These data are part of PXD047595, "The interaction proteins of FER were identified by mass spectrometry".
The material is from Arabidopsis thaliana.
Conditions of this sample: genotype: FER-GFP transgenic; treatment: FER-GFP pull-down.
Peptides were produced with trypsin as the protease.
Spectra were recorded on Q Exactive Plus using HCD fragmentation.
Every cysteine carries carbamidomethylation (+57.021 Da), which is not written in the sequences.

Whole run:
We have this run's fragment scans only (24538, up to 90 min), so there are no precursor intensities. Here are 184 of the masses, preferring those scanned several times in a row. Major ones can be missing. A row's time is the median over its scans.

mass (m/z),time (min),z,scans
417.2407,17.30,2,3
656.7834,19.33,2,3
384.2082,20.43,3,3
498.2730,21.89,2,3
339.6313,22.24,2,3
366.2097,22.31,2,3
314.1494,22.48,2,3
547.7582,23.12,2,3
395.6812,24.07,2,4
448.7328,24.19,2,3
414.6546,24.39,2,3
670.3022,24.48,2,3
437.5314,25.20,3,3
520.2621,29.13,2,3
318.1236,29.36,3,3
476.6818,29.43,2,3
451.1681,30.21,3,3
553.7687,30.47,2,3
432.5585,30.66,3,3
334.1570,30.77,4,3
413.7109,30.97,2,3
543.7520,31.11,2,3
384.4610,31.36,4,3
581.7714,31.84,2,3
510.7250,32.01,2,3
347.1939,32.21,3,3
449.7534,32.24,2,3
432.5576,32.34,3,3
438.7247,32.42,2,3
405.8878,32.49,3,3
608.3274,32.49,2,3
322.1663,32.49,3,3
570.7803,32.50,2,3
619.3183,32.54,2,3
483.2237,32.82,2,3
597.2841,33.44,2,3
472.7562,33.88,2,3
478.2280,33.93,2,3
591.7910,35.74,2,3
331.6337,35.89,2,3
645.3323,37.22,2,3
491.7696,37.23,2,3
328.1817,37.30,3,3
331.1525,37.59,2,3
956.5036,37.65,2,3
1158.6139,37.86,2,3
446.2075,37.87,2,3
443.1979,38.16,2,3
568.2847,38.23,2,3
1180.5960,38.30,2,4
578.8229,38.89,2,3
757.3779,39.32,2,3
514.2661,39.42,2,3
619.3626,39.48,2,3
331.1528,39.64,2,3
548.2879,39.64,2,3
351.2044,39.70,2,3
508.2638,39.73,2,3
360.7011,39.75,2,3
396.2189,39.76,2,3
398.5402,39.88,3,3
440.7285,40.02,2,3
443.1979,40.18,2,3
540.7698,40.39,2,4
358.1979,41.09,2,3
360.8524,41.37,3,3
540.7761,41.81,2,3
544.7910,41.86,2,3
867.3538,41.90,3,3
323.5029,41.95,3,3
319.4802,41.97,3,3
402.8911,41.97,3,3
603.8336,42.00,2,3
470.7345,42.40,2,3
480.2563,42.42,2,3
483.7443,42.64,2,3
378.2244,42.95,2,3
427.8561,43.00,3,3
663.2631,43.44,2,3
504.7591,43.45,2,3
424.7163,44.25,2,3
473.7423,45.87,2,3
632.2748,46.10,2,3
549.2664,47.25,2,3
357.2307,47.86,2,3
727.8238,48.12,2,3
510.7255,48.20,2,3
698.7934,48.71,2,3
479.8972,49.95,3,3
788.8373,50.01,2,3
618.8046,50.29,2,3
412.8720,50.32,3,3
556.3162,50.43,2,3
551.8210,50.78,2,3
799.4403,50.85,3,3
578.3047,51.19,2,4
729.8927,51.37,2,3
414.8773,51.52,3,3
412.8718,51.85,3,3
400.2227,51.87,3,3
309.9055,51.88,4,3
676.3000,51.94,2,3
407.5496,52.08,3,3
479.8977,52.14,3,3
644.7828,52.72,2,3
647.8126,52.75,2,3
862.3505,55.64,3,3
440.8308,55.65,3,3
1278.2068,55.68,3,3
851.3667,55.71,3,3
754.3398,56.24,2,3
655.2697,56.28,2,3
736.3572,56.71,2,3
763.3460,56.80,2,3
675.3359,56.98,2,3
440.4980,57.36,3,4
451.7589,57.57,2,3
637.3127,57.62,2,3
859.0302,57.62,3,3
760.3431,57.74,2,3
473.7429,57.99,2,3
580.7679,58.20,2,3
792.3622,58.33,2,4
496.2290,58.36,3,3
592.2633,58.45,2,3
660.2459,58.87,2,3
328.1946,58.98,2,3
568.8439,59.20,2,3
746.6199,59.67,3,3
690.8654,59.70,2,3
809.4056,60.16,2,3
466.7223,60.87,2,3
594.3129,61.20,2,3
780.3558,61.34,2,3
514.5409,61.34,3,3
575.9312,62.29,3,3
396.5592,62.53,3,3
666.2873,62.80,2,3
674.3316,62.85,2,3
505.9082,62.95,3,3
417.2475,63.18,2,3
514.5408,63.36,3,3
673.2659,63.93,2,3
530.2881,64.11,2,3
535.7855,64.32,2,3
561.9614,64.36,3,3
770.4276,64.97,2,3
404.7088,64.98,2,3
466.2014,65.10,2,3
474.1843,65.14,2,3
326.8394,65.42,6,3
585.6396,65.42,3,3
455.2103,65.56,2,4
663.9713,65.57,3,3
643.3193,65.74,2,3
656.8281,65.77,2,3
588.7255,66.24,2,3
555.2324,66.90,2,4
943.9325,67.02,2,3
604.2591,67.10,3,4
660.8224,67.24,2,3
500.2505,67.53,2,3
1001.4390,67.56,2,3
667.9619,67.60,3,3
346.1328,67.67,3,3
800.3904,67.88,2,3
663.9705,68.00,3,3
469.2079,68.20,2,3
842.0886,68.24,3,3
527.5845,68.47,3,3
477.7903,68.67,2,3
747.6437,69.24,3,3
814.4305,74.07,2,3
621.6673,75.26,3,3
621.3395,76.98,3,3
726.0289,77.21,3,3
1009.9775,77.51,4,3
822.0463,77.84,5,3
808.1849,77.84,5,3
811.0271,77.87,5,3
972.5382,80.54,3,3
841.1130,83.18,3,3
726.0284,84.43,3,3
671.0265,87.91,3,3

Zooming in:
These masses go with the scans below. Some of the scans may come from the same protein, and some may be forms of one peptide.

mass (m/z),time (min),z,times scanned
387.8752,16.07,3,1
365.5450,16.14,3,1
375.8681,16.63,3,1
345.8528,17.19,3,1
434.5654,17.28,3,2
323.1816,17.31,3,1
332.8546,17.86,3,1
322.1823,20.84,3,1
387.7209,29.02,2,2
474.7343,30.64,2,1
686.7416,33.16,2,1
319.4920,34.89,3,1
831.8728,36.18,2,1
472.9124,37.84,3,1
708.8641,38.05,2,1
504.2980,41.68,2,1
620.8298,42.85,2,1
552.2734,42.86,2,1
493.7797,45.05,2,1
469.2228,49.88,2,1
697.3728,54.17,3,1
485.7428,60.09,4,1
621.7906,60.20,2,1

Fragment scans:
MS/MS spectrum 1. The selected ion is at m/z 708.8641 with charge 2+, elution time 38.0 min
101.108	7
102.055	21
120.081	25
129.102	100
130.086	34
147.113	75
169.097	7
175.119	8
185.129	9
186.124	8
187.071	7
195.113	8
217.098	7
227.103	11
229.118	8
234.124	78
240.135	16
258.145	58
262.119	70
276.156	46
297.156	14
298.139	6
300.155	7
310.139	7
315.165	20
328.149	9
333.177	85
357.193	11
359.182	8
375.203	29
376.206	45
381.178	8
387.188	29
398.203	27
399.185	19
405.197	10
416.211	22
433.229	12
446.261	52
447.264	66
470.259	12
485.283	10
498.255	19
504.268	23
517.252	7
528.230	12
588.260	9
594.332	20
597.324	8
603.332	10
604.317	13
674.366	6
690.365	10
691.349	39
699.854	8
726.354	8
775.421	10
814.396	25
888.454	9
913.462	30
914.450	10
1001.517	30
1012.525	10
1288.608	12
First choice: KGETPETAVVEEK (prob. 99%)
Source protein: Plasma membrane-associated cation-binding protein 1 (PCAP1, Q96262)
Identified fragments:
101.108	7	a1
102.055	21	imm. E
120.081	25	?
129.102	100	y1-H2O
130.086	34	y1-NH3
147.113	75	y1
169.097	7	b2-NH3
175.119	8	?
185.129	9	?
186.124	8	b2
187.071	7	?
195.113	8	?
217.098	7	?
227.103	11	?
229.118	8	?
234.124	78	?
240.135	16	?
258.145	58	y2-H2O
262.119	70	?
276.156	46	y2
297.156	14	b3-H2O
298.139	6	b3-NH3
300.155	7	?
310.139	7	ETP-H2O internal
315.165	20	b3
328.149	9	ETP internal
333.177	85	?
357.193	11	?
359.182	8	?
375.203	29	?
376.206	45	?
381.178	8	?
387.188	29	y3-H2O
398.203	27	b4-H2O
399.185	19	b4-NH3
405.197	10	y3
416.211	22	b4
433.229	12	?
446.261	52	?
447.264	66	?
470.259	12	?
485.283	10	?
498.255	19	b10-NH3++
504.268	23	y4
517.252	7	?
528.230	12	?
588.260	9	?
594.332	20	?
597.324	8	PETAVV internal
603.332	10	y5
604.317	13	?
674.366	6	y6
690.365	10	?
691.349	39	?
699.854	8	parent-H2O++
726.354	8	?
775.421	10	y7
814.396	25	b8
888.454	9	?
913.462	30	b9
914.450	10	?
1001.517	30	y9
1012.525	10	b10
1288.608	12	y12

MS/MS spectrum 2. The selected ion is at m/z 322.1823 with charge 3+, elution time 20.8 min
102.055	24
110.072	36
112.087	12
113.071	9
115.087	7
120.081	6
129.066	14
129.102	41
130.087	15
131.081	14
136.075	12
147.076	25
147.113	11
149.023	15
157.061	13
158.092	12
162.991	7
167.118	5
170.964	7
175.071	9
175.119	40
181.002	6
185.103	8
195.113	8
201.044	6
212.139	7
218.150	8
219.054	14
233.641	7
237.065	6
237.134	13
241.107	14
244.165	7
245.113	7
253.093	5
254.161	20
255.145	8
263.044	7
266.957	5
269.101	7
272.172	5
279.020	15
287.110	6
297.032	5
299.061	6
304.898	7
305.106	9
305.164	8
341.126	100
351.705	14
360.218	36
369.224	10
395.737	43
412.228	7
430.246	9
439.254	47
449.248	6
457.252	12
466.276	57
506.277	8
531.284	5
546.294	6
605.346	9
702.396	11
First choice: SSAPRPPPR (prob. 99%)
Source protein: Transmembrane protein (AXX17_At5g56610, A0A178URW0)
Identified fragments:
102.055	24	?
110.072	36	?
112.087	12	imm. R-NH3
113.071	9	?
115.087	7	?
120.081	6	?
129.066	14	?
129.102	41	?
130.087	15	?
131.081	14	?
136.075	12	?
147.076	25	a2
147.113	11	?
149.023	15	?
157.061	13	b2-H2O
158.092	12	y1-NH3
162.991	7	?
167.118	5	?
170.964	7	?
175.071	9	b2
175.119	40	y1
181.002	6	?
185.103	8	?
195.113	8	?
201.044	6	?
212.139	7	?
218.150	8	?
219.054	14	?
233.641	7	y4++
237.065	6	?
237.134	13	?
241.107	14	?
244.165	7	?
245.113	7	?
253.093	5	?
254.161	20	y2-H2O
255.145	8	y2-NH3
263.044	7	?
266.957	5	?
269.101	7	?
272.172	5	y2
279.020	15	?
287.110	6	?
297.032	5	?
299.061	6	?
304.898	7	?
305.106	9	?
305.164	8	?
341.126	100	?
351.705	14	y6-NH3++
360.218	36	y6++
369.224	10	y3
395.737	43	y7++
412.228	7	SAPR internal
430.246	9	y8-H2O++
439.254	47	y8++
449.248	6	y4-NH3
457.252	12	?
466.276	57	y4
506.277	8	?
531.284	5	?
546.294	6	?
605.346	9	y5-NH3
702.396	11	y6-NH3

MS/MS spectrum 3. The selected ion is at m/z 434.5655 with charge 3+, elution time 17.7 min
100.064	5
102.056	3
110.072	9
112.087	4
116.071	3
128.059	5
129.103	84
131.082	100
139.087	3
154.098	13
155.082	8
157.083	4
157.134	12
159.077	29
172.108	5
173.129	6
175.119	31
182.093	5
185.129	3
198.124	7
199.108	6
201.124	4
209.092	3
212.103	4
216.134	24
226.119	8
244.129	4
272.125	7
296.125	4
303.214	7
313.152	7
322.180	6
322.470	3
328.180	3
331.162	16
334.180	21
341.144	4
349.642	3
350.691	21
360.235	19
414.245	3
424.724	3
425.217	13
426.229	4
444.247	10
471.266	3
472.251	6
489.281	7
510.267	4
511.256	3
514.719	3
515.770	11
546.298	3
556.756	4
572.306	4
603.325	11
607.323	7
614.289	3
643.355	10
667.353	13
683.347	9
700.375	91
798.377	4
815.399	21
First choice: no reliable match

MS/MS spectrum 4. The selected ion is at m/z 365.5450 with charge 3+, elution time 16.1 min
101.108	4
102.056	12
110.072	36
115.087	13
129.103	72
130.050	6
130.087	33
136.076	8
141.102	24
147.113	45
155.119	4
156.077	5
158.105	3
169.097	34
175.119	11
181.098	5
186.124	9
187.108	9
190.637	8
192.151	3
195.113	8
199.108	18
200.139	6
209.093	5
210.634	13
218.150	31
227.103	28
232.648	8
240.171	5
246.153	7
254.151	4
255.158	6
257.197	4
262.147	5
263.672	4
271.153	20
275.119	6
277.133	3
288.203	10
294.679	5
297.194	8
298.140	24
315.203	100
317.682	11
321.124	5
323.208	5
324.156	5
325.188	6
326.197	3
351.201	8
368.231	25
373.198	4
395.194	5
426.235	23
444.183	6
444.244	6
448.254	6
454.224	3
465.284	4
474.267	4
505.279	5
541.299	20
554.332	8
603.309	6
First choice: KKPAEPEPAK (prob. 99%)
Source protein: Nucleic acid-binding, OB-fold-like protein (At2g40660, Q93VB0)
Identified fragments:
101.108	4	a1
102.056	12	imm. E
110.072	36	?
115.087	13	?
129.103	72	b2++
130.050	6	?
130.087	33	y1-NH3
136.076	8	?
141.102	24	PA-CO internal
147.113	45	y1
155.119	4	?
156.077	5	?
158.105	3	y3++
169.097	34	PA internal
175.119	11	?
181.098	5	?
186.124	9	?
187.108	9	?
190.637	8	?
192.151	3	?
195.113	8	?
199.108	18	EP-CO internal
200.139	6	y2-H2O
209.093	5	EP-H2O internal
210.634	13	?
218.150	31	y2
227.103	28	EP internal
232.648	8	?
240.171	5	b2-NH3
246.153	7	?
254.151	4	?
255.158	6	?
257.197	4	b2
262.147	5	y5-H2O++
263.672	4	?
271.153	20	y5++
275.119	6	?
277.133	3	?
288.203	10	?
294.679	5	?
297.194	8	y3-H2O
298.140	24	PAE internal
315.203	100	y3
317.682	11	b6-NH3++
321.124	5	?
323.208	5	?
324.156	5	PEP internal
325.188	6	?
326.197	3	b6++
351.201	8	?
368.231	25	?
373.198	4	?
395.194	5	PAEP internal
426.235	23	y4-H2O
444.183	6	?
444.244	6	y4
448.254	6	?
454.224	3	?
465.284	4	?
474.267	4	?
505.279	5	?
541.299	20	y5
554.332	8	b5
603.309	6	?

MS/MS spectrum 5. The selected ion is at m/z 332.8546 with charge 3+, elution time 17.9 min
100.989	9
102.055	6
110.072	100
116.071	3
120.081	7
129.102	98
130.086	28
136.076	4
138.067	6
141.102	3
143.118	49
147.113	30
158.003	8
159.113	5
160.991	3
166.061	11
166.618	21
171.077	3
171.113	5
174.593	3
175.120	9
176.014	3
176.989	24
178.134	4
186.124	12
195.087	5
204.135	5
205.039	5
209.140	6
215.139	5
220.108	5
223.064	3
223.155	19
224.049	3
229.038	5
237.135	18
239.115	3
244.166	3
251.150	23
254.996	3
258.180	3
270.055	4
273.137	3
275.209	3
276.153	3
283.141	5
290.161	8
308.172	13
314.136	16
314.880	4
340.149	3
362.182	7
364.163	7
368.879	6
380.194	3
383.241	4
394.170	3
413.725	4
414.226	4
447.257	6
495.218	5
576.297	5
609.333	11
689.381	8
First choice: AVHLEDGKK (prob. 99%)
Source protein: Brefeldin A-inhibited guanine nucleotide-exchange protein 5 (BIG5, F4IXW2)
Identified fragments:
100.989	9	?
102.055	6	imm. E
110.072	100	imm. H
116.071	3	?
120.081	7	?
129.102	98	y1-H2O
130.086	28	y1-NH3
136.076	4	?
138.067	6	?
141.102	3	?
143.118	49	a2
147.113	30	y1
158.003	8	?
159.113	5	?
160.991	3	?
166.061	11	?
166.618	21	y3++
171.077	3	?
171.113	5	b2
174.593	3	?
175.120	9	?
176.014	3	?
176.989	24	?
178.134	4	?
186.124	12	GK internal
195.087	5	?
204.135	5	?
205.039	5	?
209.140	6	VH-CO internal
215.139	5	?
220.108	5	?
223.064	3	?
223.155	19	HL-CO internal
224.049	3	?
229.038	5	?
237.135	18	VH internal
239.115	3	?
244.166	3	?
251.150	23	HL internal
254.996	3	?
258.180	3	y2-NH3
270.055	4	?
273.137	3	?
275.209	3	y2
276.153	3	y7+++
283.141	5	?
290.161	8	b3-H2O
308.172	13	b3
314.136	16	?
314.880	4	?
340.149	3	?
362.182	7	HLE-H2O internal
364.163	7	?
368.879	6	?
380.194	3	HLE internal
383.241	4	?
394.170	3	?
413.725	4	y7++
414.226	4	y7++ M+1
447.257	6	y4
495.218	5	HLED internal
576.297	5	y5
609.333	11	?
689.381	8	y6

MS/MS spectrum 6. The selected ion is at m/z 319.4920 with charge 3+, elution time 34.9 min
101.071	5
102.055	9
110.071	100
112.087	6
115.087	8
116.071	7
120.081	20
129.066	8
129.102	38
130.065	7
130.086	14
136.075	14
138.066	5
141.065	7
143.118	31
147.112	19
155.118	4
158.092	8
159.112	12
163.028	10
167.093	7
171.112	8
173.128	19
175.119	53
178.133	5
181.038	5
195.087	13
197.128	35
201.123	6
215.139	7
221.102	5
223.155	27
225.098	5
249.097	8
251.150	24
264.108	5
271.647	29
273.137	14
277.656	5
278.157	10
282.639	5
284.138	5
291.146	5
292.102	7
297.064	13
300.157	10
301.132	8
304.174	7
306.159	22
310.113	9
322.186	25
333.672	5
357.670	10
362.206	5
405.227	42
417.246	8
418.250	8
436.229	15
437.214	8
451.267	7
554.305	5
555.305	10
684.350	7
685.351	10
First choice: ELDGHVMR (prob. 99%)
Source protein: Pumilio homolog 1 (APUM1, Q9ZW07) (or a close relative)
Identified fragments:
101.071	5	?
102.055	9	a1
110.071	100	imm. H
112.087	6	imm. R-NH3
115.087	8	?
116.071	7	?
120.081	20	?
129.066	8	?
129.102	38	?
130.065	7	?
130.086	14	?
136.075	14	?
138.066	5	?
141.065	7	?
143.118	31	?
147.112	19	?
155.118	4	?
158.092	8	y1-NH3
159.112	12	?
163.028	10	?
167.093	7	?
171.112	8	?
173.128	19	?
175.119	53	y1
178.133	5	?
181.038	5	?
195.087	13	?
197.128	35	?
201.123	6	?
215.139	7	a2
221.102	5	?
223.155	27	?
225.098	5	?
249.097	8	?
251.150	24	?
264.108	5	?
271.647	29	y4++
273.137	14	?
277.656	5	?
278.157	10	?
282.639	5	?
284.138	5	?
291.146	5	?
292.102	7	?
297.064	13	?
300.157	10	y5++
301.132	8	?
304.174	7	?
306.159	22	y2
310.113	9	DGH internal
322.186	25	?
333.672	5	?
357.670	10	y6++
362.206	5	?
405.227	42	y3
417.246	8	?
418.250	8	?
436.229	15	?
437.214	8	?
451.267	7	?
554.305	5	?
555.305	10	?
684.350	7	?
685.351	10	?

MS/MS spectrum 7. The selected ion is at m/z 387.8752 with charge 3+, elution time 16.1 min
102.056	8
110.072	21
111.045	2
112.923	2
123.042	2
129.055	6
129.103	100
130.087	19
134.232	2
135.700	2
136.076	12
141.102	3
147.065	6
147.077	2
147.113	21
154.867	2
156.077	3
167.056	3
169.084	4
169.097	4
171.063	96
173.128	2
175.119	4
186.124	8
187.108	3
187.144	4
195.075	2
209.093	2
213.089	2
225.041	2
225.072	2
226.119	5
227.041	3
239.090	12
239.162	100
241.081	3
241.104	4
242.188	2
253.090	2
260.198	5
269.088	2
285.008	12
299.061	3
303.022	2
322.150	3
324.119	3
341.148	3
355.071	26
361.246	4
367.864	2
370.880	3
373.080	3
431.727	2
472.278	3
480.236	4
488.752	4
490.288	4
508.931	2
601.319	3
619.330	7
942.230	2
First choice: GKNDKEETLK (prob. 99%)
Source protein: Divinyl chlorophyllide a 8-vinyl-reductase, chloroplastic (DVR, Q1H537)
Identified fragments:
102.056	8	imm. E
110.072	21	?
111.045	2	?
112.923	2	?
123.042	2	?
129.055	6	?
129.103	100	y1-H2O
130.087	19	y1-NH3
134.232	2	?
135.700	2	?
136.076	12	?
141.102	3	?
147.065	6	?
147.077	2	?
147.113	21	y1
154.867	2	?
156.077	3	?
167.056	3	?
169.084	4	?
169.097	4	b2-NH3
171.063	96	?
173.128	2	?
175.119	4	?
186.124	8	b2
187.108	3	?
187.144	4	?
195.075	2	?
209.093	2	?
213.089	2	?
225.041	2	?
225.072	2	?
226.119	5	?
227.041	3	?
239.090	12	?
239.162	100	?
241.081	3	?
241.104	4	?
242.188	2	y2-H2O
253.090	2	?
260.198	5	y2
269.088	2	?
285.008	12	?
299.061	3	?
303.022	2	?
322.150	3	?
324.119	3	?
341.148	3	?
355.071	26	?
361.246	4	y3
367.864	2	?
370.880	3	?
373.080	3	?
431.727	2	y7++
472.278	3	y4-H2O
480.236	4	y8-NH3++
488.752	4	y8++
490.288	4	y4
508.931	2	?
601.319	3	y5-H2O
619.330	7	y5
942.230	2	?

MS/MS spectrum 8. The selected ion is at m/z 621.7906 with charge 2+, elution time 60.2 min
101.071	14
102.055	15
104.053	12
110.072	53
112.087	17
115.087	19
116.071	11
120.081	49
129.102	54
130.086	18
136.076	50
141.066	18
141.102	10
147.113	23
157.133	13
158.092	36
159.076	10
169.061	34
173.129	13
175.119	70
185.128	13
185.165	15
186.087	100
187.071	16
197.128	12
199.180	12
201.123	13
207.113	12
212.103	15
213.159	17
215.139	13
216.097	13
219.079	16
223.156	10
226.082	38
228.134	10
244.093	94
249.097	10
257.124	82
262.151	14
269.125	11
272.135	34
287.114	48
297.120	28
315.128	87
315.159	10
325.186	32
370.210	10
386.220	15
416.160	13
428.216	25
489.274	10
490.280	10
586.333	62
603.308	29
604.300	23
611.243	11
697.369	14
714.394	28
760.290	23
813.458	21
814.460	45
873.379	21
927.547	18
First choice: ANALITNEEHM (prob. 99%)
Source protein: Mitochondrial import receptor subunit TOM40-1 (TOM40-1, Q9LHE5)
Identified fragments:
101.071	14	?
102.055	15	imm. E
104.053	12	imm. M
110.072	53	imm. H
112.087	17	?
115.087	19	?
116.071	11	?
120.081	49	?
129.102	54	?
130.086	18	?
136.076	50	?
141.066	18	?
141.102	10	?
147.113	23	?
157.133	13	?
158.092	36	a2
159.076	10	?
169.061	34	b2-NH3
173.129	13	?
175.119	70	?
185.128	13	?
185.165	15	?
186.087	100	b2
187.071	16	?
197.128	12	?
199.180	12	?
201.123	13	?
207.113	12	?
212.103	15	?
213.159	17	?
215.139	13	?
216.097	13	?
219.079	16	?
223.156	10	?
226.082	38	?
228.134	10	?
244.093	94	?
249.097	10	?
257.124	82	b3
262.151	14	?
269.125	11	?
272.135	34	?
287.114	48	y2
297.120	28	?
315.128	87	?
315.159	10	?
325.186	32	?
370.210	10	b4
386.220	15	?
416.160	13	y3
428.216	25	?
489.274	10	?
490.280	10	?
586.333	62	?
603.308	29	?
604.300	23	?
611.243	11	?
697.369	14	?
714.394	28	?
760.290	23	y6
813.458	21	?
814.460	45	?
873.379	21	y7
927.547	18	?

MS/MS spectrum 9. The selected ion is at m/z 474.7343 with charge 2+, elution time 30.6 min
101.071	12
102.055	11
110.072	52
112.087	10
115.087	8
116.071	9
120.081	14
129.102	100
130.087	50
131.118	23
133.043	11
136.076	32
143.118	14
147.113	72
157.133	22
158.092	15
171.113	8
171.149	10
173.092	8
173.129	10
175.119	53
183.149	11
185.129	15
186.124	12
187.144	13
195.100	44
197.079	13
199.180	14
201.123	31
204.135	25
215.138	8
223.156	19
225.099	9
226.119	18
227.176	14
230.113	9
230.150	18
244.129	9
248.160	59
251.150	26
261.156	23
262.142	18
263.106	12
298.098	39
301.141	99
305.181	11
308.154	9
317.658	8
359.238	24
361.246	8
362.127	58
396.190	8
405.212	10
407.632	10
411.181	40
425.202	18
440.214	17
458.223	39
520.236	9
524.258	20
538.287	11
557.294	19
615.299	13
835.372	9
First choice: ICHIYDK (prob. 98%)
Source protein: CASP-like protein 1D1 (At4g15610, Q9FE29)
Identified fragments:
101.071	12	?
102.055	11	?
110.072	52	imm. H
112.087	10	?
115.087	8	?
116.071	9	?
120.081	14	?
129.102	100	y1-H2O
130.087	50	y1-NH3
131.118	23	?
133.043	11	imm. C(cam)
136.076	32	imm. Y
143.118	14	?
147.113	72	y1
157.133	22	?
158.092	15	?
171.113	8	?
171.149	10	?
173.092	8	?
173.129	10	?
175.119	53	?
183.149	11	?
185.129	15	?
186.124	12	?
187.144	13	?
195.100	44	?
197.079	13	?
199.180	14	?
201.123	31	?
204.135	25	?
215.138	8	?
223.156	19	?
225.099	9	?
226.119	18	?
227.176	14	?
230.113	9	?
230.150	18	?
244.129	9	y2-H2O
248.160	59	?
251.150	26	?
261.156	23	?
262.142	18	y2
263.106	12	?
298.098	39	?
301.141	99	?
305.181	11	?
308.154	9	?
317.658	8	?
359.238	24	?
361.246	8	?
362.127	58	?
396.190	8	?
405.212	10	?
407.632	10	?
411.181	40	b3
425.202	18	y3
440.214	17	?
458.223	39	?
520.236	9	?
524.258	20	?
538.287	11	y4
557.294	19	?
615.299	13	?
835.372	9	y6

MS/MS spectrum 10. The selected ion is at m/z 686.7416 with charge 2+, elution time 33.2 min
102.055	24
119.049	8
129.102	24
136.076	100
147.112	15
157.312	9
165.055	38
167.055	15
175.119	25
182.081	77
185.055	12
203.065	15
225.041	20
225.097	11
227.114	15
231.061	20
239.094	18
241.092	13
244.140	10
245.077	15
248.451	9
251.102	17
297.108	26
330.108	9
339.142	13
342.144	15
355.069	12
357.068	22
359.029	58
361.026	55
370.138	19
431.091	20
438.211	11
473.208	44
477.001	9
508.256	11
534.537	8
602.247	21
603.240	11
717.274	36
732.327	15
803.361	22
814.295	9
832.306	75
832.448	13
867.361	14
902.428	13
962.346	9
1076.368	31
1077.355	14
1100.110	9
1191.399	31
First choice: SRNDEDDEDDY (prob. 99%)
Source protein: Transmembrane protein (AXX17_At5g56610, A0A178URW0)
Identified fragments:
102.055	24	imm. E
119.049	8	?
129.102	24	?
136.076	100	imm. Y
147.112	15	?
157.312	9	?
165.055	38	?
167.055	15	?
175.119	25	?
182.081	77	y1
185.055	12	?
203.065	15	DD-CO internal
225.041	20	?
225.097	11	?
227.114	15	b2-NH3
231.061	20	DD internal
239.094	18	?
241.092	13	?
244.140	10	b2
245.077	15	DE internal
248.451	9	?
251.102	17	?
297.108	26	y2
330.108	9	?
339.142	13	?
342.144	15	?
355.069	12	?
357.068	22	?
359.029	58	?
361.026	55	?
370.138	19	?
431.091	20	?
438.211	11	?
473.208	44	b4
477.001	9	?
508.256	11	?
534.537	8	?
602.247	21	b5
603.240	11	?
717.274	36	b6
732.327	15	?
803.361	22	?
814.295	9	b7-H2O
832.306	75	b7
832.448	13	?
867.361	14	?
902.428	13	?
962.346	9	?
1076.368	31	b9
1077.355	14	?
1100.110	9	?
1191.399	31	b10

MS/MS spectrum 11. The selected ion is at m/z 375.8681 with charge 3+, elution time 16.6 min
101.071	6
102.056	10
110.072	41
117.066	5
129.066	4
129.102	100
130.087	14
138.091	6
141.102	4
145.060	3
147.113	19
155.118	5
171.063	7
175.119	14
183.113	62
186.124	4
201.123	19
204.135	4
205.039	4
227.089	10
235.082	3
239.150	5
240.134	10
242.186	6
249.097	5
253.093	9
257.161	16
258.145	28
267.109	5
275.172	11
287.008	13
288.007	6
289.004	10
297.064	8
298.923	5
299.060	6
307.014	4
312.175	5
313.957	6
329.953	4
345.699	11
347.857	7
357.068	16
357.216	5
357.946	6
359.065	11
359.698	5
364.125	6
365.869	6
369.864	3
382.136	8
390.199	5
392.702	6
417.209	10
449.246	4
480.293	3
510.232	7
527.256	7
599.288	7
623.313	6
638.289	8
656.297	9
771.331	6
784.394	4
First choice: EVLKEHDQK (prob. 99%)
Source protein: Cytochrome P450 98A3 (CYP98A3, O22203)
Identified fragments:
101.071	6	imm. Q
102.056	10	a1
110.072	41	imm. H
117.066	5	?
129.066	4	?
129.102	100	y1-H2O
130.087	14	y1-NH3
138.091	6	y2++
141.102	4	?
145.060	3	?
147.113	19	y1
155.118	5	?
171.063	7	?
175.119	14	?
183.113	62	?
186.124	4	?
201.123	19	a2
204.135	4	?
205.039	4	?
227.089	10	?
235.082	3	?
239.150	5	?
240.134	10	?
242.186	6	?
249.097	5	?
253.093	9	?
257.161	16	y2-H2O
258.145	28	y2-NH3
267.109	5	?
275.172	11	y2
287.008	13	?
288.007	6	?
289.004	10	?
297.064	8	?
298.923	5	?
299.060	6	?
307.014	4	?
312.175	5	?
313.957	6	?
329.953	4	?
345.699	11	?
347.857	7	?
357.068	16	?
357.216	5	?
357.946	6	?
359.065	11	?
359.698	5	b6-H2O++
364.125	6	EHD-H2O internal
365.869	6	?
369.864	3	parent-H2O+++
382.136	8	EHD internal
390.199	5	y3
392.702	6	y6++
417.209	10	b7-H2O++
449.246	4	y7++
480.293	3	?
510.232	7	y4-NH3
527.256	7	y4
599.288	7	?
623.313	6	?
638.289	8	y5-H2O
656.297	9	y5
771.331	6	?
784.394	4	y6

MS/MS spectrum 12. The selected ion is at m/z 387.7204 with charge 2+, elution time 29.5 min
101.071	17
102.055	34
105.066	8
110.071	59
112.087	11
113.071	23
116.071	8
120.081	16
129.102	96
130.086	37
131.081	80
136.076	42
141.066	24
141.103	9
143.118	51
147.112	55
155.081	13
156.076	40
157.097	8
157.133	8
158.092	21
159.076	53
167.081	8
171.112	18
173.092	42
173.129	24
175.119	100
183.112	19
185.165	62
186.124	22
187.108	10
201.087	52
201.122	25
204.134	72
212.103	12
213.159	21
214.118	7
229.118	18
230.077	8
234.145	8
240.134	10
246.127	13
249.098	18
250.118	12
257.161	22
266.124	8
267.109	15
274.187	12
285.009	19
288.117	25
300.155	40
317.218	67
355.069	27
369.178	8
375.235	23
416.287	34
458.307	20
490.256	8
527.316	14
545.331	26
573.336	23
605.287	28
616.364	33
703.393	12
First choice: ASAEVLGK (prob. 99%)
Source protein: Probable inactive receptor kinase RLK902 (RLK902, Q9LVI6) (or a close relative)
Identified fragments:
101.071	17	?
102.055	34	imm. E
105.066	8	?
110.071	59	?
112.087	11	?
113.071	23	?
116.071	8	?
120.081	16	?
129.102	96	y1-H2O
130.086	37	y1-NH3
131.081	80	a2
136.076	42	?
141.066	24	b2-H2O
141.103	9	?
143.118	51	?
147.112	55	y1
155.081	13	?
156.076	40	?
157.097	8	?
157.133	8	?
158.092	21	?
159.076	53	b2
167.081	8	?
171.112	18	?
173.092	42	?
173.129	24	?
175.119	100	?
183.112	19	?
185.165	62	?
186.124	22	y2-H2O
187.108	10	y2-NH3
201.087	52	?
201.122	25	?
204.134	72	y2
212.103	12	b3-H2O
213.159	21	?
214.118	7	?
229.118	18	?
230.077	8	?
234.145	8	?
240.134	10	?
246.127	13	?
249.098	18	?
250.118	12	?
257.161	22	?
266.124	8	?
267.109	15	?
274.187	12	?
285.009	19	?
288.117	25	SAE internal
300.155	40	AEV internal
317.218	67	y3
355.069	27	?
369.178	8	?
375.235	23	?
416.287	34	y4
458.307	20	?
490.256	8	?
527.316	14	y5-H2O
545.331	26	y5
573.336	23	?
605.287	28	?
616.364	33	y6
703.393	12	y7

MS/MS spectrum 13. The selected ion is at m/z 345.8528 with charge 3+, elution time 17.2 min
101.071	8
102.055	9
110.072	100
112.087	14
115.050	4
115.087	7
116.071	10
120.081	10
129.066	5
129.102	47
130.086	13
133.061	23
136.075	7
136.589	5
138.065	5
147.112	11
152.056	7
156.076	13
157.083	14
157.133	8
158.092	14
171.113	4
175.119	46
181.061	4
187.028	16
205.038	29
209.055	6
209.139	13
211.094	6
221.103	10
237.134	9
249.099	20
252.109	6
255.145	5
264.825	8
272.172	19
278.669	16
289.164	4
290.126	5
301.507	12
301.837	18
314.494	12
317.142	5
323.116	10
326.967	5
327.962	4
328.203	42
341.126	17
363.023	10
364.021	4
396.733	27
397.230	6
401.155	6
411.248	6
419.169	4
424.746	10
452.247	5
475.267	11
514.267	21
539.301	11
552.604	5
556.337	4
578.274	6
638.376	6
First choice: DQHVQRPR (prob. 95%)
Source protein: DEAD-box ATP-dependent RNA helicase 37 (RH37, Q84W89)
Identified fragments:
101.071	8	imm. Q
102.055	9	?
110.072	100	imm. H
112.087	14	imm. R-NH3
115.050	4	?
115.087	7	?
116.071	10	?
120.081	10	?
129.066	5	?
129.102	47	?
130.086	13	?
133.061	23	?
136.075	7	?
136.589	5	y2++
138.065	5	?
147.112	11	?
152.056	7	?
156.076	13	?
157.083	14	?
157.133	8	?
158.092	14	y1-NH3
171.113	4	?
175.119	46	y1
181.061	4	?
187.028	16	?
205.038	29	?
209.055	6	?
209.139	13	?
211.094	6	?
221.103	10	?
237.134	9	?
249.099	20	?
252.109	6	?
255.145	5	y2-NH3
264.825	8	y6+++
272.172	19	y2
278.669	16	y4++
289.164	4	?
290.126	5	?
301.507	12	?
301.837	18	?
314.494	12	?
317.142	5	?
323.116	10	?
326.967	5	?
327.962	4	?
328.203	42	y5++
341.126	17	?
363.023	10	?
364.021	4	?
396.733	27	y6++
397.230	6	?
401.155	6	?
411.248	6	y3-NH3
419.169	4	?
424.746	10	?
452.247	5	y7-NH3++
475.267	11	?
514.267	21	?
539.301	11	y4-NH3
552.604	5	?
556.337	4	y4
578.274	6	?
638.376	6	y5-NH3

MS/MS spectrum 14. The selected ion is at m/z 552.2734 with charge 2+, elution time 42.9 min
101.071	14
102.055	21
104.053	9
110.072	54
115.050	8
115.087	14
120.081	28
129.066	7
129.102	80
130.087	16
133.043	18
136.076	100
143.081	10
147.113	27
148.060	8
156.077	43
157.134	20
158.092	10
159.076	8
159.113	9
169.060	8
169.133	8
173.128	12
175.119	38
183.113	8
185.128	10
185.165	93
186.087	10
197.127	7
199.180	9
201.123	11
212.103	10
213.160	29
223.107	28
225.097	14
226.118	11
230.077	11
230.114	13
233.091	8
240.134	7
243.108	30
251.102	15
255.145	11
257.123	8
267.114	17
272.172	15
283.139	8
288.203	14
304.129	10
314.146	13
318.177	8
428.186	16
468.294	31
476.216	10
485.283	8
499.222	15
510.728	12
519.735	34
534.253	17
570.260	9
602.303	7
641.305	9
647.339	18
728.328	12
First choice: LVYSAAANASH (prob. 90%)
Source protein: Large ribosomal subunit protein uL22c (rpl22, P56795)
Identified fragments:
101.071	14	?
102.055	21	?
104.053	9	?
110.072	54	imm. H
115.050	8	?
115.087	14	?
120.081	28	?
129.066	7	?
129.102	80	?
130.087	16	?
133.043	18	?
136.076	100	imm. Y
143.081	10	?
147.113	27	?
148.060	8	?
156.077	43	y1
157.134	20	?
158.092	10	?
159.076	8	?
159.113	9	?
169.060	8	?
169.133	8	?
173.128	12	?
175.119	38	?
183.113	8	?
185.128	10	?
185.165	93	a2
186.087	10	?
197.127	7	?
199.180	9	?
201.123	11	?
212.103	10	SAA-H2O internal
213.160	29	b2
223.107	28	?
225.097	14	y2-H2O
226.118	11	?
230.077	11	?
230.114	13	SAA internal
233.091	8	?
240.134	7	?
243.108	30	y2
251.102	15	?
255.145	11	?
257.123	8	AAN internal
267.114	17	?
272.172	15	?
283.139	8	?
288.203	14	?
304.129	10	?
314.146	13	y3
318.177	8	?
428.186	16	y4
468.294	31	?
476.216	10	?
485.283	8	?
499.222	15	y5
510.728	12	?
519.735	34	?
534.253	17	?
570.260	9	y6
602.303	7	?
641.305	9	y7
647.339	18	?
728.328	12	y8

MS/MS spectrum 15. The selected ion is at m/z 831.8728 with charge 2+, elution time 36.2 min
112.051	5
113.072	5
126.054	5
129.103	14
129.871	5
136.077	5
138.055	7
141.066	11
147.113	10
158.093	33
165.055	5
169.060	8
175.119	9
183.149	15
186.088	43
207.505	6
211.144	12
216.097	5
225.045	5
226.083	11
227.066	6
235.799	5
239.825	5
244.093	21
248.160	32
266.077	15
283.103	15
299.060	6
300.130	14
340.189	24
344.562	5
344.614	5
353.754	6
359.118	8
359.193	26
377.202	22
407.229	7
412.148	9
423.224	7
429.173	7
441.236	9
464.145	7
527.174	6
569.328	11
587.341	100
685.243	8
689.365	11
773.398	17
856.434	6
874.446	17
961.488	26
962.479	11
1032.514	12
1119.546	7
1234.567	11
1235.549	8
First choice: NANEDSASTGEPIETK (prob. 99%)
Source protein: Brefeldin A-inhibited guanine nucleotide-exchange protein 5 (BIG5, F4IXW2)
Identified fragments:
112.051	5	?
113.072	5	?
126.054	5	?
129.103	14	y1-H2O
129.871	5	?
136.077	5	?
138.055	7	?
141.066	11	?
147.113	10	y1
158.093	33	a2
165.055	5	?
169.060	8	b2-NH3
175.119	9	?
183.149	15	PI-CO internal
186.088	43	b2
207.505	6	?
211.144	12	PI internal
216.097	5	NE-CO internal
225.045	5	?
226.083	11	NE-H2O internal
227.066	6	?
235.799	5	?
239.825	5	?
244.093	21	NE internal
248.160	32	y2
266.077	15	?
283.103	15	b3-NH3
299.060	6	?
300.130	14	b3
340.189	24	EPI internal
344.562	5	?
344.614	5	?
353.754	6	?
359.118	8	NED internal
359.193	26	y3-H2O
377.202	22	y3
407.229	7	?
412.148	9	b4-NH3
423.224	7	?
429.173	7	b4
441.236	9	PIET internal
464.145	7	?
527.174	6	b5-NH3
569.328	11	y5-H2O
587.341	100	y5
685.243	8	b7-NH3
689.365	11	?
773.398	17	y7
856.434	6	y8-H2O
874.446	17	y8
961.488	26	y9
962.479	11	?
1032.514	12	y10
1119.546	7	y11
1234.567	11	y12
1235.549	8	?

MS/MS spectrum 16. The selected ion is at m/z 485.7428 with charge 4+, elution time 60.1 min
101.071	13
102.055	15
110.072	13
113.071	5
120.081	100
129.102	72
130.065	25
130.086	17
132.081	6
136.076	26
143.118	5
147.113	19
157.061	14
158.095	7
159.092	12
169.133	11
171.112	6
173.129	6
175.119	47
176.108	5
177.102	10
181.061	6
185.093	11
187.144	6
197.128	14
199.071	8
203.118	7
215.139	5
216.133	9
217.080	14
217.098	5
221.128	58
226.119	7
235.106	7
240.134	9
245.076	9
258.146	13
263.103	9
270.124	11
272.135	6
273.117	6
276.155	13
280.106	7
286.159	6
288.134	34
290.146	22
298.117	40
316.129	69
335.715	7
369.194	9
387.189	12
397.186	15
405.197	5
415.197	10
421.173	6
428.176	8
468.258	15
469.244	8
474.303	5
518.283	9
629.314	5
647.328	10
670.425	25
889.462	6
First choice: TFDESKETINKEIEEK (prob. 90%)
Source protein: Plasma membrane-associated cation-binding protein 1 (PCAP1, Q96262)
Identified fragments:
101.071	13	?
102.055	15	imm. E
110.072	13	?
113.071	5	?
120.081	100	imm. F
129.102	72	y1-H2O
130.065	25	?
130.086	17	y1-NH3
132.081	6	?
136.076	26	?
143.118	5	?
147.113	19	y1
157.061	14	?
158.095	7	?
159.092	12	?
169.133	11	?
171.112	6	?
173.129	6	?
175.119	47	?
176.108	5	?
177.102	10	?
181.061	6	?
185.093	11	?
187.144	6	?
197.128	14	?
199.071	8	?
203.118	7	?
215.139	5	?
216.133	9	?
217.080	14	?
217.098	5	?
221.128	58	a2
226.119	7	?
235.106	7	?
240.134	9	?
245.076	9	?
258.146	13	y2-H2O
263.103	9	?
270.124	11	?
272.135	6	?
273.117	6	?
276.155	13	y2
280.106	7	?
286.159	6	?
288.134	34	?
290.146	22	?
298.117	40	?
316.129	69	?
335.715	7	?
369.194	9	?
387.189	12	y3-H2O
397.186	15	?
405.197	5	y3
415.197	10	?
421.173	6	?
428.176	8	?
468.258	15	?
469.244	8	?
474.303	5	?
518.283	9	y4
629.314	5	y5-H2O
647.328	10	y5
670.425	25	?
889.462	6	y7

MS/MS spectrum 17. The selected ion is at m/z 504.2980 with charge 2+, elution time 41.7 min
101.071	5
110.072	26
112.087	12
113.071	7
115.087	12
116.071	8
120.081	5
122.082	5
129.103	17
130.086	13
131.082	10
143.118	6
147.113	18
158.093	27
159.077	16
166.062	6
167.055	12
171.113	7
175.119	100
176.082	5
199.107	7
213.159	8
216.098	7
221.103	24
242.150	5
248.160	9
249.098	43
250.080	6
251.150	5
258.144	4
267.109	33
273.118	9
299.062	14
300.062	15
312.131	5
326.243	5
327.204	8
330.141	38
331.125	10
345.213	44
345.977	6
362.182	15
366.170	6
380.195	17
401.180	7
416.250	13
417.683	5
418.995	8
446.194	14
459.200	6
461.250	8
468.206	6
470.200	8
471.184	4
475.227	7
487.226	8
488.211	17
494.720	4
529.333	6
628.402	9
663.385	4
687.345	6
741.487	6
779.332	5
First choice: EHLVLAPTK (prob. 99%)
Source protein: Cytochrome P450 83B1 (CYP83B1, O65782)
Identified fragments:
101.071	5	?
110.072	26	imm. H
112.087	12	?
113.071	7	?
115.087	12	?
116.071	8	?
120.081	5	?
122.082	5	?
129.103	17	y1-H2O
130.086	13	y1-NH3
131.082	10	?
143.118	6	?
147.113	18	y1
158.093	27	?
159.077	16	?
166.062	6	?
167.055	12	?
171.113	7	?
175.119	100	?
176.082	5	?
199.107	7	?
213.159	8	?
216.098	7	?
221.103	24	?
242.150	5	?
248.160	9	y2
249.098	43	b2-H2O
250.080	6	?
251.150	5	?
258.144	4	?
267.109	33	b2
273.118	9	?
299.062	14	?
300.062	15	?
312.131	5	?
326.243	5	LVL internal
327.204	8	y3-H2O
330.141	38	?
331.125	10	?
345.213	44	y3
345.977	6	?
362.182	15	b3-H2O
366.170	6	?
380.195	17	b3
401.180	7	?
416.250	13	y4
417.683	5	?
418.995	8	?
446.194	14	?
459.200	6	?
461.250	8	b4-H2O
468.206	6	?
470.200	8	?
471.184	4	?
475.227	7	?
487.226	8	?
488.211	17	?
494.720	4	?
529.333	6	y5
628.402	9	y6
663.385	4	b6
687.345	6	?
741.487	6	y7
779.332	5	?

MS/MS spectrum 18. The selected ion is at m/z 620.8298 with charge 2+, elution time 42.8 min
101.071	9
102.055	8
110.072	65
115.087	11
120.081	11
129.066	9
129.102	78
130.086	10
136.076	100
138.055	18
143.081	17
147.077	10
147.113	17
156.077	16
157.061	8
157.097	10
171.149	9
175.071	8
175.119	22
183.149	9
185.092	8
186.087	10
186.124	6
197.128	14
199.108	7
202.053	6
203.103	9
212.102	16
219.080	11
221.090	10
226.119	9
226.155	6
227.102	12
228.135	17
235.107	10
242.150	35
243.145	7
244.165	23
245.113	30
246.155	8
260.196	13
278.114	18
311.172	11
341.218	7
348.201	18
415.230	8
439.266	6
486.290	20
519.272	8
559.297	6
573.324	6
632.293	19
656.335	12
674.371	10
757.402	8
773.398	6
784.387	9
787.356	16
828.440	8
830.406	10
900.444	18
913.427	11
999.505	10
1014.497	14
First choice: AAVVIDQEGNPK (prob. 99%)
Source protein: Large ribosomal subunit protein uL14c (rpl14, P56792)
Identified fragments:
101.071	9	imm. Q
102.055	8	imm. E
110.072	65	?
115.087	11	a2
120.081	11	?
129.066	9	?
129.102	78	y1-H2O
130.086	10	y1-NH3
136.076	100	?
138.055	18	?
143.081	17	b2
147.077	10	?
147.113	17	y1
156.077	16	?
157.061	8	?
157.097	10	?
171.149	9	?
175.071	8	?
175.119	22	?
183.149	9	?
185.092	8	?
186.087	10	?
186.124	6	?
197.128	14	?
199.108	7	?
202.053	6	?
203.103	9	?
212.102	16	?
219.080	11	?
221.090	10	?
226.119	9	?
226.155	6	y2-H2O
227.102	12	?
228.135	17	?
235.107	10	?
242.150	35	b3
243.145	7	?
244.165	23	y2
245.113	30	?
246.155	8	?
260.196	13	?
278.114	18	?
311.172	11	?
341.218	7	b4
348.201	18	?
415.230	8	y4
439.266	6	?
486.290	20	?
519.272	8	?
559.297	6	?
573.324	6	?
632.293	19	?
656.335	12	?
674.371	10	?
757.402	8	?
773.398	6	?
784.387	9	?
787.356	16	y7
828.440	8	?
830.406	10	?
900.444	18	y8
913.427	11	?
999.505	10	y9
1014.497	14	?

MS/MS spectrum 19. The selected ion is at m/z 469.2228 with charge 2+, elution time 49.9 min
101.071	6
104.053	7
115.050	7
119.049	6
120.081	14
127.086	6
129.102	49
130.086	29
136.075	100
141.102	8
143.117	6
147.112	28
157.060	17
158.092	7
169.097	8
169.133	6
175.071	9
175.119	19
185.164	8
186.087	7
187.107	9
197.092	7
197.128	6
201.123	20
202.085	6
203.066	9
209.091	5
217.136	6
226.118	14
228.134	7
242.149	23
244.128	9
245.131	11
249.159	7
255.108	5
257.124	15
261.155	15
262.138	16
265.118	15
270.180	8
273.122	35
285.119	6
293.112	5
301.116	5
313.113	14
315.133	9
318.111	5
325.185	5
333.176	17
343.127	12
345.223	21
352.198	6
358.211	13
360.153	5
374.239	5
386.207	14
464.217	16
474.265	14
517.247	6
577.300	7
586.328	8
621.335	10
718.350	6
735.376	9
First choice: SDNFEGLR (prob. 90%)
Source protein: Mitochondrial import receptor subunit TOM40-1 (TOM40-1, Q9LHE5)
Identified fragments:
101.071	6	?
104.053	7	?
115.050	7	?
119.049	6	?
120.081	14	imm. F
127.086	6	?
129.102	49	?
130.086	29	?
136.075	100	?
141.102	8	?
143.117	6	?
147.112	28	?
157.060	17	?
158.092	7	y1-NH3
169.097	8	?
169.133	6	?
175.071	9	a2
175.119	19	y1
185.164	8	?
186.087	7	?
187.107	9	?
197.092	7	?
197.128	6	?
201.123	20	?
202.085	6	?
203.066	9	b2
209.091	5	?
217.136	6	?
226.118	14	?
228.134	7	?
242.149	23	?
244.128	9	?
245.131	11	?
249.159	7	?
255.108	5	?
257.124	15	?
261.155	15	?
262.138	16	?
265.118	15	?
270.180	8	?
273.122	35	?
285.119	6	?
293.112	5	?
301.116	5	?
313.113	14	?
315.133	9	?
318.111	5	?
325.185	5	?
333.176	17	?
343.127	12	?
345.223	21	y3
352.198	6	?
358.211	13	?
360.153	5	?
374.239	5	?
386.207	14	?
464.217	16	?
474.265	14	y4
517.247	6	?
577.300	7	?
586.328	8	?
621.335	10	y5
718.350	6	y6-NH3
735.376	9	y6

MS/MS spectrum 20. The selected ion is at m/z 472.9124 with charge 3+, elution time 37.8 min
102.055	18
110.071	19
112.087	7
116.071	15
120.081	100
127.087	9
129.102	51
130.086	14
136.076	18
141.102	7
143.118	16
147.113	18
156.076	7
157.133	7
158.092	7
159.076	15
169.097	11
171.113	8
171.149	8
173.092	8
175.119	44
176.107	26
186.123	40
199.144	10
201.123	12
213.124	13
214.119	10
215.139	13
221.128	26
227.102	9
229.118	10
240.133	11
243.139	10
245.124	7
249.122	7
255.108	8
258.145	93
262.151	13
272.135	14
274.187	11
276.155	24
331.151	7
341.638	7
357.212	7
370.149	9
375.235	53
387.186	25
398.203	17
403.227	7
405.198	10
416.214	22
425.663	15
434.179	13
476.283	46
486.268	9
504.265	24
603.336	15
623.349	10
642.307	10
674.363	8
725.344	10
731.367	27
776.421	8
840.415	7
The same neutral mass as scan 1, at another charge and at about the same time. Recurring here: scan 1's b2, b4, y1, y2, y3, y4 and y5.
First choice: KGETPETAVVEEK (prob. 99%)
Source protein: Plasma membrane-associated cation-binding protein 1 (PCAP1, Q96262)
Identified fragments:
102.055	18	imm. E
110.071	19	?
112.087	7	?
116.071	15	?
120.081	100	?
127.087	9	?
129.102	51	y1-H2O
130.086	14	y1-NH3
136.076	18	?
141.102	7	?
143.118	16	?
147.113	18	y1
156.076	7	?
157.133	7	?
158.092	7	?
159.076	15	?
169.097	11	b2-NH3
171.113	8	?
171.149	8	?
173.092	8	?
175.119	44	?
176.107	26	?
186.123	40	b2
199.144	10	?
201.123	12	?
213.124	13	?
214.119	10	?
215.139	13	?
221.128	26	?
227.102	9	?
229.118	10	?
240.133	11	?
243.139	10	?
245.124	7	?
249.122	7	?
255.108	8	?
258.145	93	y2-H2O
262.151	13	?
272.135	14	?
274.187	11	?
276.155	24	y2
331.151	7	?
341.638	7	?
357.212	7	?
370.149	9	?
375.235	53	?
387.186	25	y3-H2O
398.203	17	b4-H2O
403.227	7	?
405.198	10	y3
416.214	22	b4
425.663	15	?
434.179	13	?
476.283	46	?
486.268	9	?
504.265	24	y4
603.336	15	y5
623.349	10	?
642.307	10	b6
674.363	8	?
725.344	10	b7-H2O
731.367	27	?
776.421	8	?
840.415	7	?

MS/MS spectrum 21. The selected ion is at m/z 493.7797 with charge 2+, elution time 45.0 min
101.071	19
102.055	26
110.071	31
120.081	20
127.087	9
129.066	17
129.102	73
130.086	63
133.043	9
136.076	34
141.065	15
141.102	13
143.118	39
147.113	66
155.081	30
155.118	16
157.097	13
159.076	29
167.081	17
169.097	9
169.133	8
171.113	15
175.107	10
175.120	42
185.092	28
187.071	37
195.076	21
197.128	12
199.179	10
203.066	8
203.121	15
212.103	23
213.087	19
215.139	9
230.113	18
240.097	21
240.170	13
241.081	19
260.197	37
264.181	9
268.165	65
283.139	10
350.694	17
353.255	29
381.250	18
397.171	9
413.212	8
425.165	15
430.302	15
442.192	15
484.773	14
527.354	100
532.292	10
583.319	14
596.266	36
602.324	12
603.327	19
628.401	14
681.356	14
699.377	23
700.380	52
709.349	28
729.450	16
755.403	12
First choice: QETTPGLIK (prob. 99%)
Source protein: Glutathione S-transferase U13 (GSTU13, Q9FUS6)
Identified fragments:
101.071	19	a1
102.055	26	imm. E
110.071	31	?
120.081	20	?
127.087	9	?
129.066	17	?
129.102	73	y1-H2O
130.086	63	y1-NH3
133.043	9	?
136.076	34	?
141.065	15	?
141.102	13	?
143.118	39	?
147.113	66	y1
155.081	30	?
155.118	16	?
157.097	13	?
159.076	29	?
167.081	17	?
169.097	9	?
169.133	8	?
171.113	15	?
175.107	10	?
175.120	42	?
185.092	28	?
187.071	37	?
195.076	21	?
197.128	12	?
199.179	10	?
203.066	8	?
203.121	15	?
212.103	23	?
213.087	19	?
215.139	9	?
230.113	18	a2
240.097	21	b2-H2O
240.170	13	?
241.081	19	b2-NH3
260.197	37	y2
264.181	9	y5++
268.165	65	PGL internal
283.139	10	?
350.694	17	?
353.255	29	?
381.250	18	PGLI internal
397.171	9	?
413.212	8	?
425.165	15	?
430.302	15	y4
442.192	15	b4-H2O
484.773	14	parent-H2O++
527.354	100	y5
532.292	10	?
583.319	14	?
596.266	36	b6-H2O
602.324	12	?
603.327	19	?
628.401	14	y6
681.356	14	?
699.377	23	?
700.380	52	?
709.349	28	b7-H2O
729.450	16	y7
755.403	12	?

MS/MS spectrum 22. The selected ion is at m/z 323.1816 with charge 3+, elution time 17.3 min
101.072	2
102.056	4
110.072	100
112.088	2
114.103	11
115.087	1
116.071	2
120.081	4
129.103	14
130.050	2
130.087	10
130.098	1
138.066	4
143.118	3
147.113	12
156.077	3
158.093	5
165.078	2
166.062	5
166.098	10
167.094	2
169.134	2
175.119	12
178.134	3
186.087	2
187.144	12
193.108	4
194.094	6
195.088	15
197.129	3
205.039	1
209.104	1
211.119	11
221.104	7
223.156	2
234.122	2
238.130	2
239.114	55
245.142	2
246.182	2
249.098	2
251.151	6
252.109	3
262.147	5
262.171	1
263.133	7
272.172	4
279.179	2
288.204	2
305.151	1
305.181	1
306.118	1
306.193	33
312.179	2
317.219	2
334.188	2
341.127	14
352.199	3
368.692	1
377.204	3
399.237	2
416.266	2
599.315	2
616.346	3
First choice: TLHNANAVK (prob. 99%)
Source protein: Syntaxin-122 (SYP122, Q9SVC2)
Identified fragments:
101.072	2	?
102.056	4	?
110.072	100	imm. H
112.088	2	?
114.103	11	?
115.087	1	?
116.071	2	?
120.081	4	?
129.103	14	y1-H2O
130.050	2	?
130.087	10	y1-NH3
130.098	1	?
138.066	4	?
143.118	3	?
147.113	12	y1
156.077	3	?
158.093	5	?
165.078	2	?
166.062	5	?
166.098	10	?
167.094	2	?
169.134	2	?
175.119	12	?
178.134	3	?
186.087	2	?
187.144	12	a2
193.108	4	?
194.094	6	?
195.088	15	?
197.129	3	b2-H2O
205.039	1	?
209.104	1	?
211.119	11	?
221.104	7	?
223.156	2	?
234.122	2	?
238.130	2	?
239.114	55	?
245.142	2	?
246.182	2	y2
249.098	2	?
251.151	6	?
252.109	3	?
262.147	5	?
262.171	1	?
263.133	7	?
272.172	4	?
279.179	2	?
288.204	2	?
305.151	1	?
305.181	1	?
306.118	1	?
306.193	33	?
312.179	2	?
317.219	2	y3
334.188	2	b3-H2O
341.127	14	?
352.199	3	b3
368.692	1	y7-NH3++
377.204	3	y7++
399.237	2	?
416.266	2	?
599.315	2	y6-NH3
616.346	3	y6

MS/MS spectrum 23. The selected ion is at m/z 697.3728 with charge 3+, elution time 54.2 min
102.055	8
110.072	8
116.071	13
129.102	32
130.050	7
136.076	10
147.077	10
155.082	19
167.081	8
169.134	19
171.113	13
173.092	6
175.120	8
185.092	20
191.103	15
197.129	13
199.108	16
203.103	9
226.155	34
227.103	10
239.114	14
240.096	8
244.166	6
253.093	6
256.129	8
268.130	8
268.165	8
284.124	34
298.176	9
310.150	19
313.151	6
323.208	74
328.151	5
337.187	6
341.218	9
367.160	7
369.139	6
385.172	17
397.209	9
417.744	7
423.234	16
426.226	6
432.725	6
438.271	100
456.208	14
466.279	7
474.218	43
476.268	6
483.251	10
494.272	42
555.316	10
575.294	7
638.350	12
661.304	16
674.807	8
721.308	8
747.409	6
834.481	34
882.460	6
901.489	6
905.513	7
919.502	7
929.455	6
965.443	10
First choice: TPVKEPETTTTAPVAEPPKP (prob. 99%)
Source protein: Plasma membrane-associated cation-binding protein 1 (PCAP1, Q96262)
Identified fragments:
102.055	8	imm. E
110.072	8	?
116.071	13	y1
129.102	32	?
130.050	7	?
136.076	10	?
147.077	10	?
155.082	19	?
167.081	8	?
169.134	19	?
171.113	13	y3++
173.092	6	?
175.120	8	?
185.092	20	?
191.103	15	?
197.129	13	?
199.108	16	b2
203.103	9	?
226.155	34	y2-H2O
227.103	10	?
239.114	14	?
240.096	8	?
244.166	6	y2
253.093	6	?
256.129	8	?
268.130	8	?
268.165	8	APV internal
284.124	34	?
298.176	9	b3
310.150	19	?
313.151	6	?
323.208	74	y3-H2O
328.151	5	PET internal
337.187	6	?
341.218	9	y3
367.160	7	?
369.139	6	?
385.172	17	?
397.209	9	PVAE internal
417.744	7	y8++
423.234	16	?
426.226	6	?
432.725	6	b8-H2O++
438.271	100	y4
456.208	14	?
466.279	7	?
474.218	43	?
476.268	6	?
483.251	10	b9-H2O++
494.272	42	?
555.316	10	b5
575.294	7	?
638.350	12	y6
661.304	16	?
674.807	8	?
721.308	8	?
747.409	6	?
834.481	34	y8
882.460	6	b8
901.489	6	?
905.513	7	y9
919.502	7	?
929.455	6	?
965.443	10	?

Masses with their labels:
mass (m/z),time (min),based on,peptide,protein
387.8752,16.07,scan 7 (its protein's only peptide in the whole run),GKNDKEETLK,DVR (rests on one peptide)
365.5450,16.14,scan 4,KKPAEPEPAK,"Nucleic acid-binding, OB-fold-like protein (Q93VB0)"
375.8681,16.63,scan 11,EVLKEHDQK,CYP98A3
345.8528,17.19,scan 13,DQHVQRPR,RH37
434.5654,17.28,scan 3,no label,-
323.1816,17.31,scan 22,TLHNANAVK,SYP122
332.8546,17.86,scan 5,AVHLEDGKK,BIG5
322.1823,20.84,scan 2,SSAPRPPPR,Transmembrane protein (A0A178URW0)
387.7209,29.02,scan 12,ASAEVLGK,RLK902 (or a close relative)
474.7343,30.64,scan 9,ICHIYDK,At4g15610
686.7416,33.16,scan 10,SRNDEDDEDDY,Transmembrane protein (A0A178URW0)
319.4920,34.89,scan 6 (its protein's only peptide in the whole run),ELDGHVMR,APUM1 (or a close relative) (rests on one peptide)
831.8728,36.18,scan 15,NANEDSASTGEPIETK,BIG5
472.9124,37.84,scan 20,KGETPETAVVEEK,PCAP1
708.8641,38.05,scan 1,KGETPETAVVEEK,PCAP1
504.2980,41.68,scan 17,EHLVLAPTK,CYP83B1
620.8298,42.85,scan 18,AAVVIDQEGNPK,rpl14
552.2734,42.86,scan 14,LVYSAAANASH,rpl22
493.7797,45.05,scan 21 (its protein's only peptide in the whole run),QETTPGLIK,GSTU13 (rests on one peptide)
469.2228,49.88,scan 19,SDNFEGLR,TOM40-1
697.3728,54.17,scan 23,TPVKEPETTTTAPVAEPPKP,PCAP1
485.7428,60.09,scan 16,TFDESKETINKEIEEK,PCAP1
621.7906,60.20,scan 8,ANALITNEEHM,TOM40-1

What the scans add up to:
- Scans 1, 16, 20 and 23: 3 peptides of Plasma membrane-associated cation-binding protein 1 (PCAP1, Q96262). These scans cover residues 32-47, 174-186 and 206-225 of its 225 residues.
- Scans 2 and 10: 2 peptides of Transmembrane protein (AXX17_At5g56610, A0A178URW0). These scans cover residues 96-104 and 178-188 of its 188 residues.
- Scans 5 and 15: 2 peptides of Brefeldin A-inhibited guanine nucleotide-exchange protein 5 (BIG5, F4IXW2). These scans cover residues 313-321 and 549-564 of its 1739 residues.
- Scans 8 and 19: 2 peptides of Mitochondrial import receptor subunit TOM40-1 (TOM40-1, Q9LHE5). These scans cover residues 47-54 and 133-143 of its 309 residues.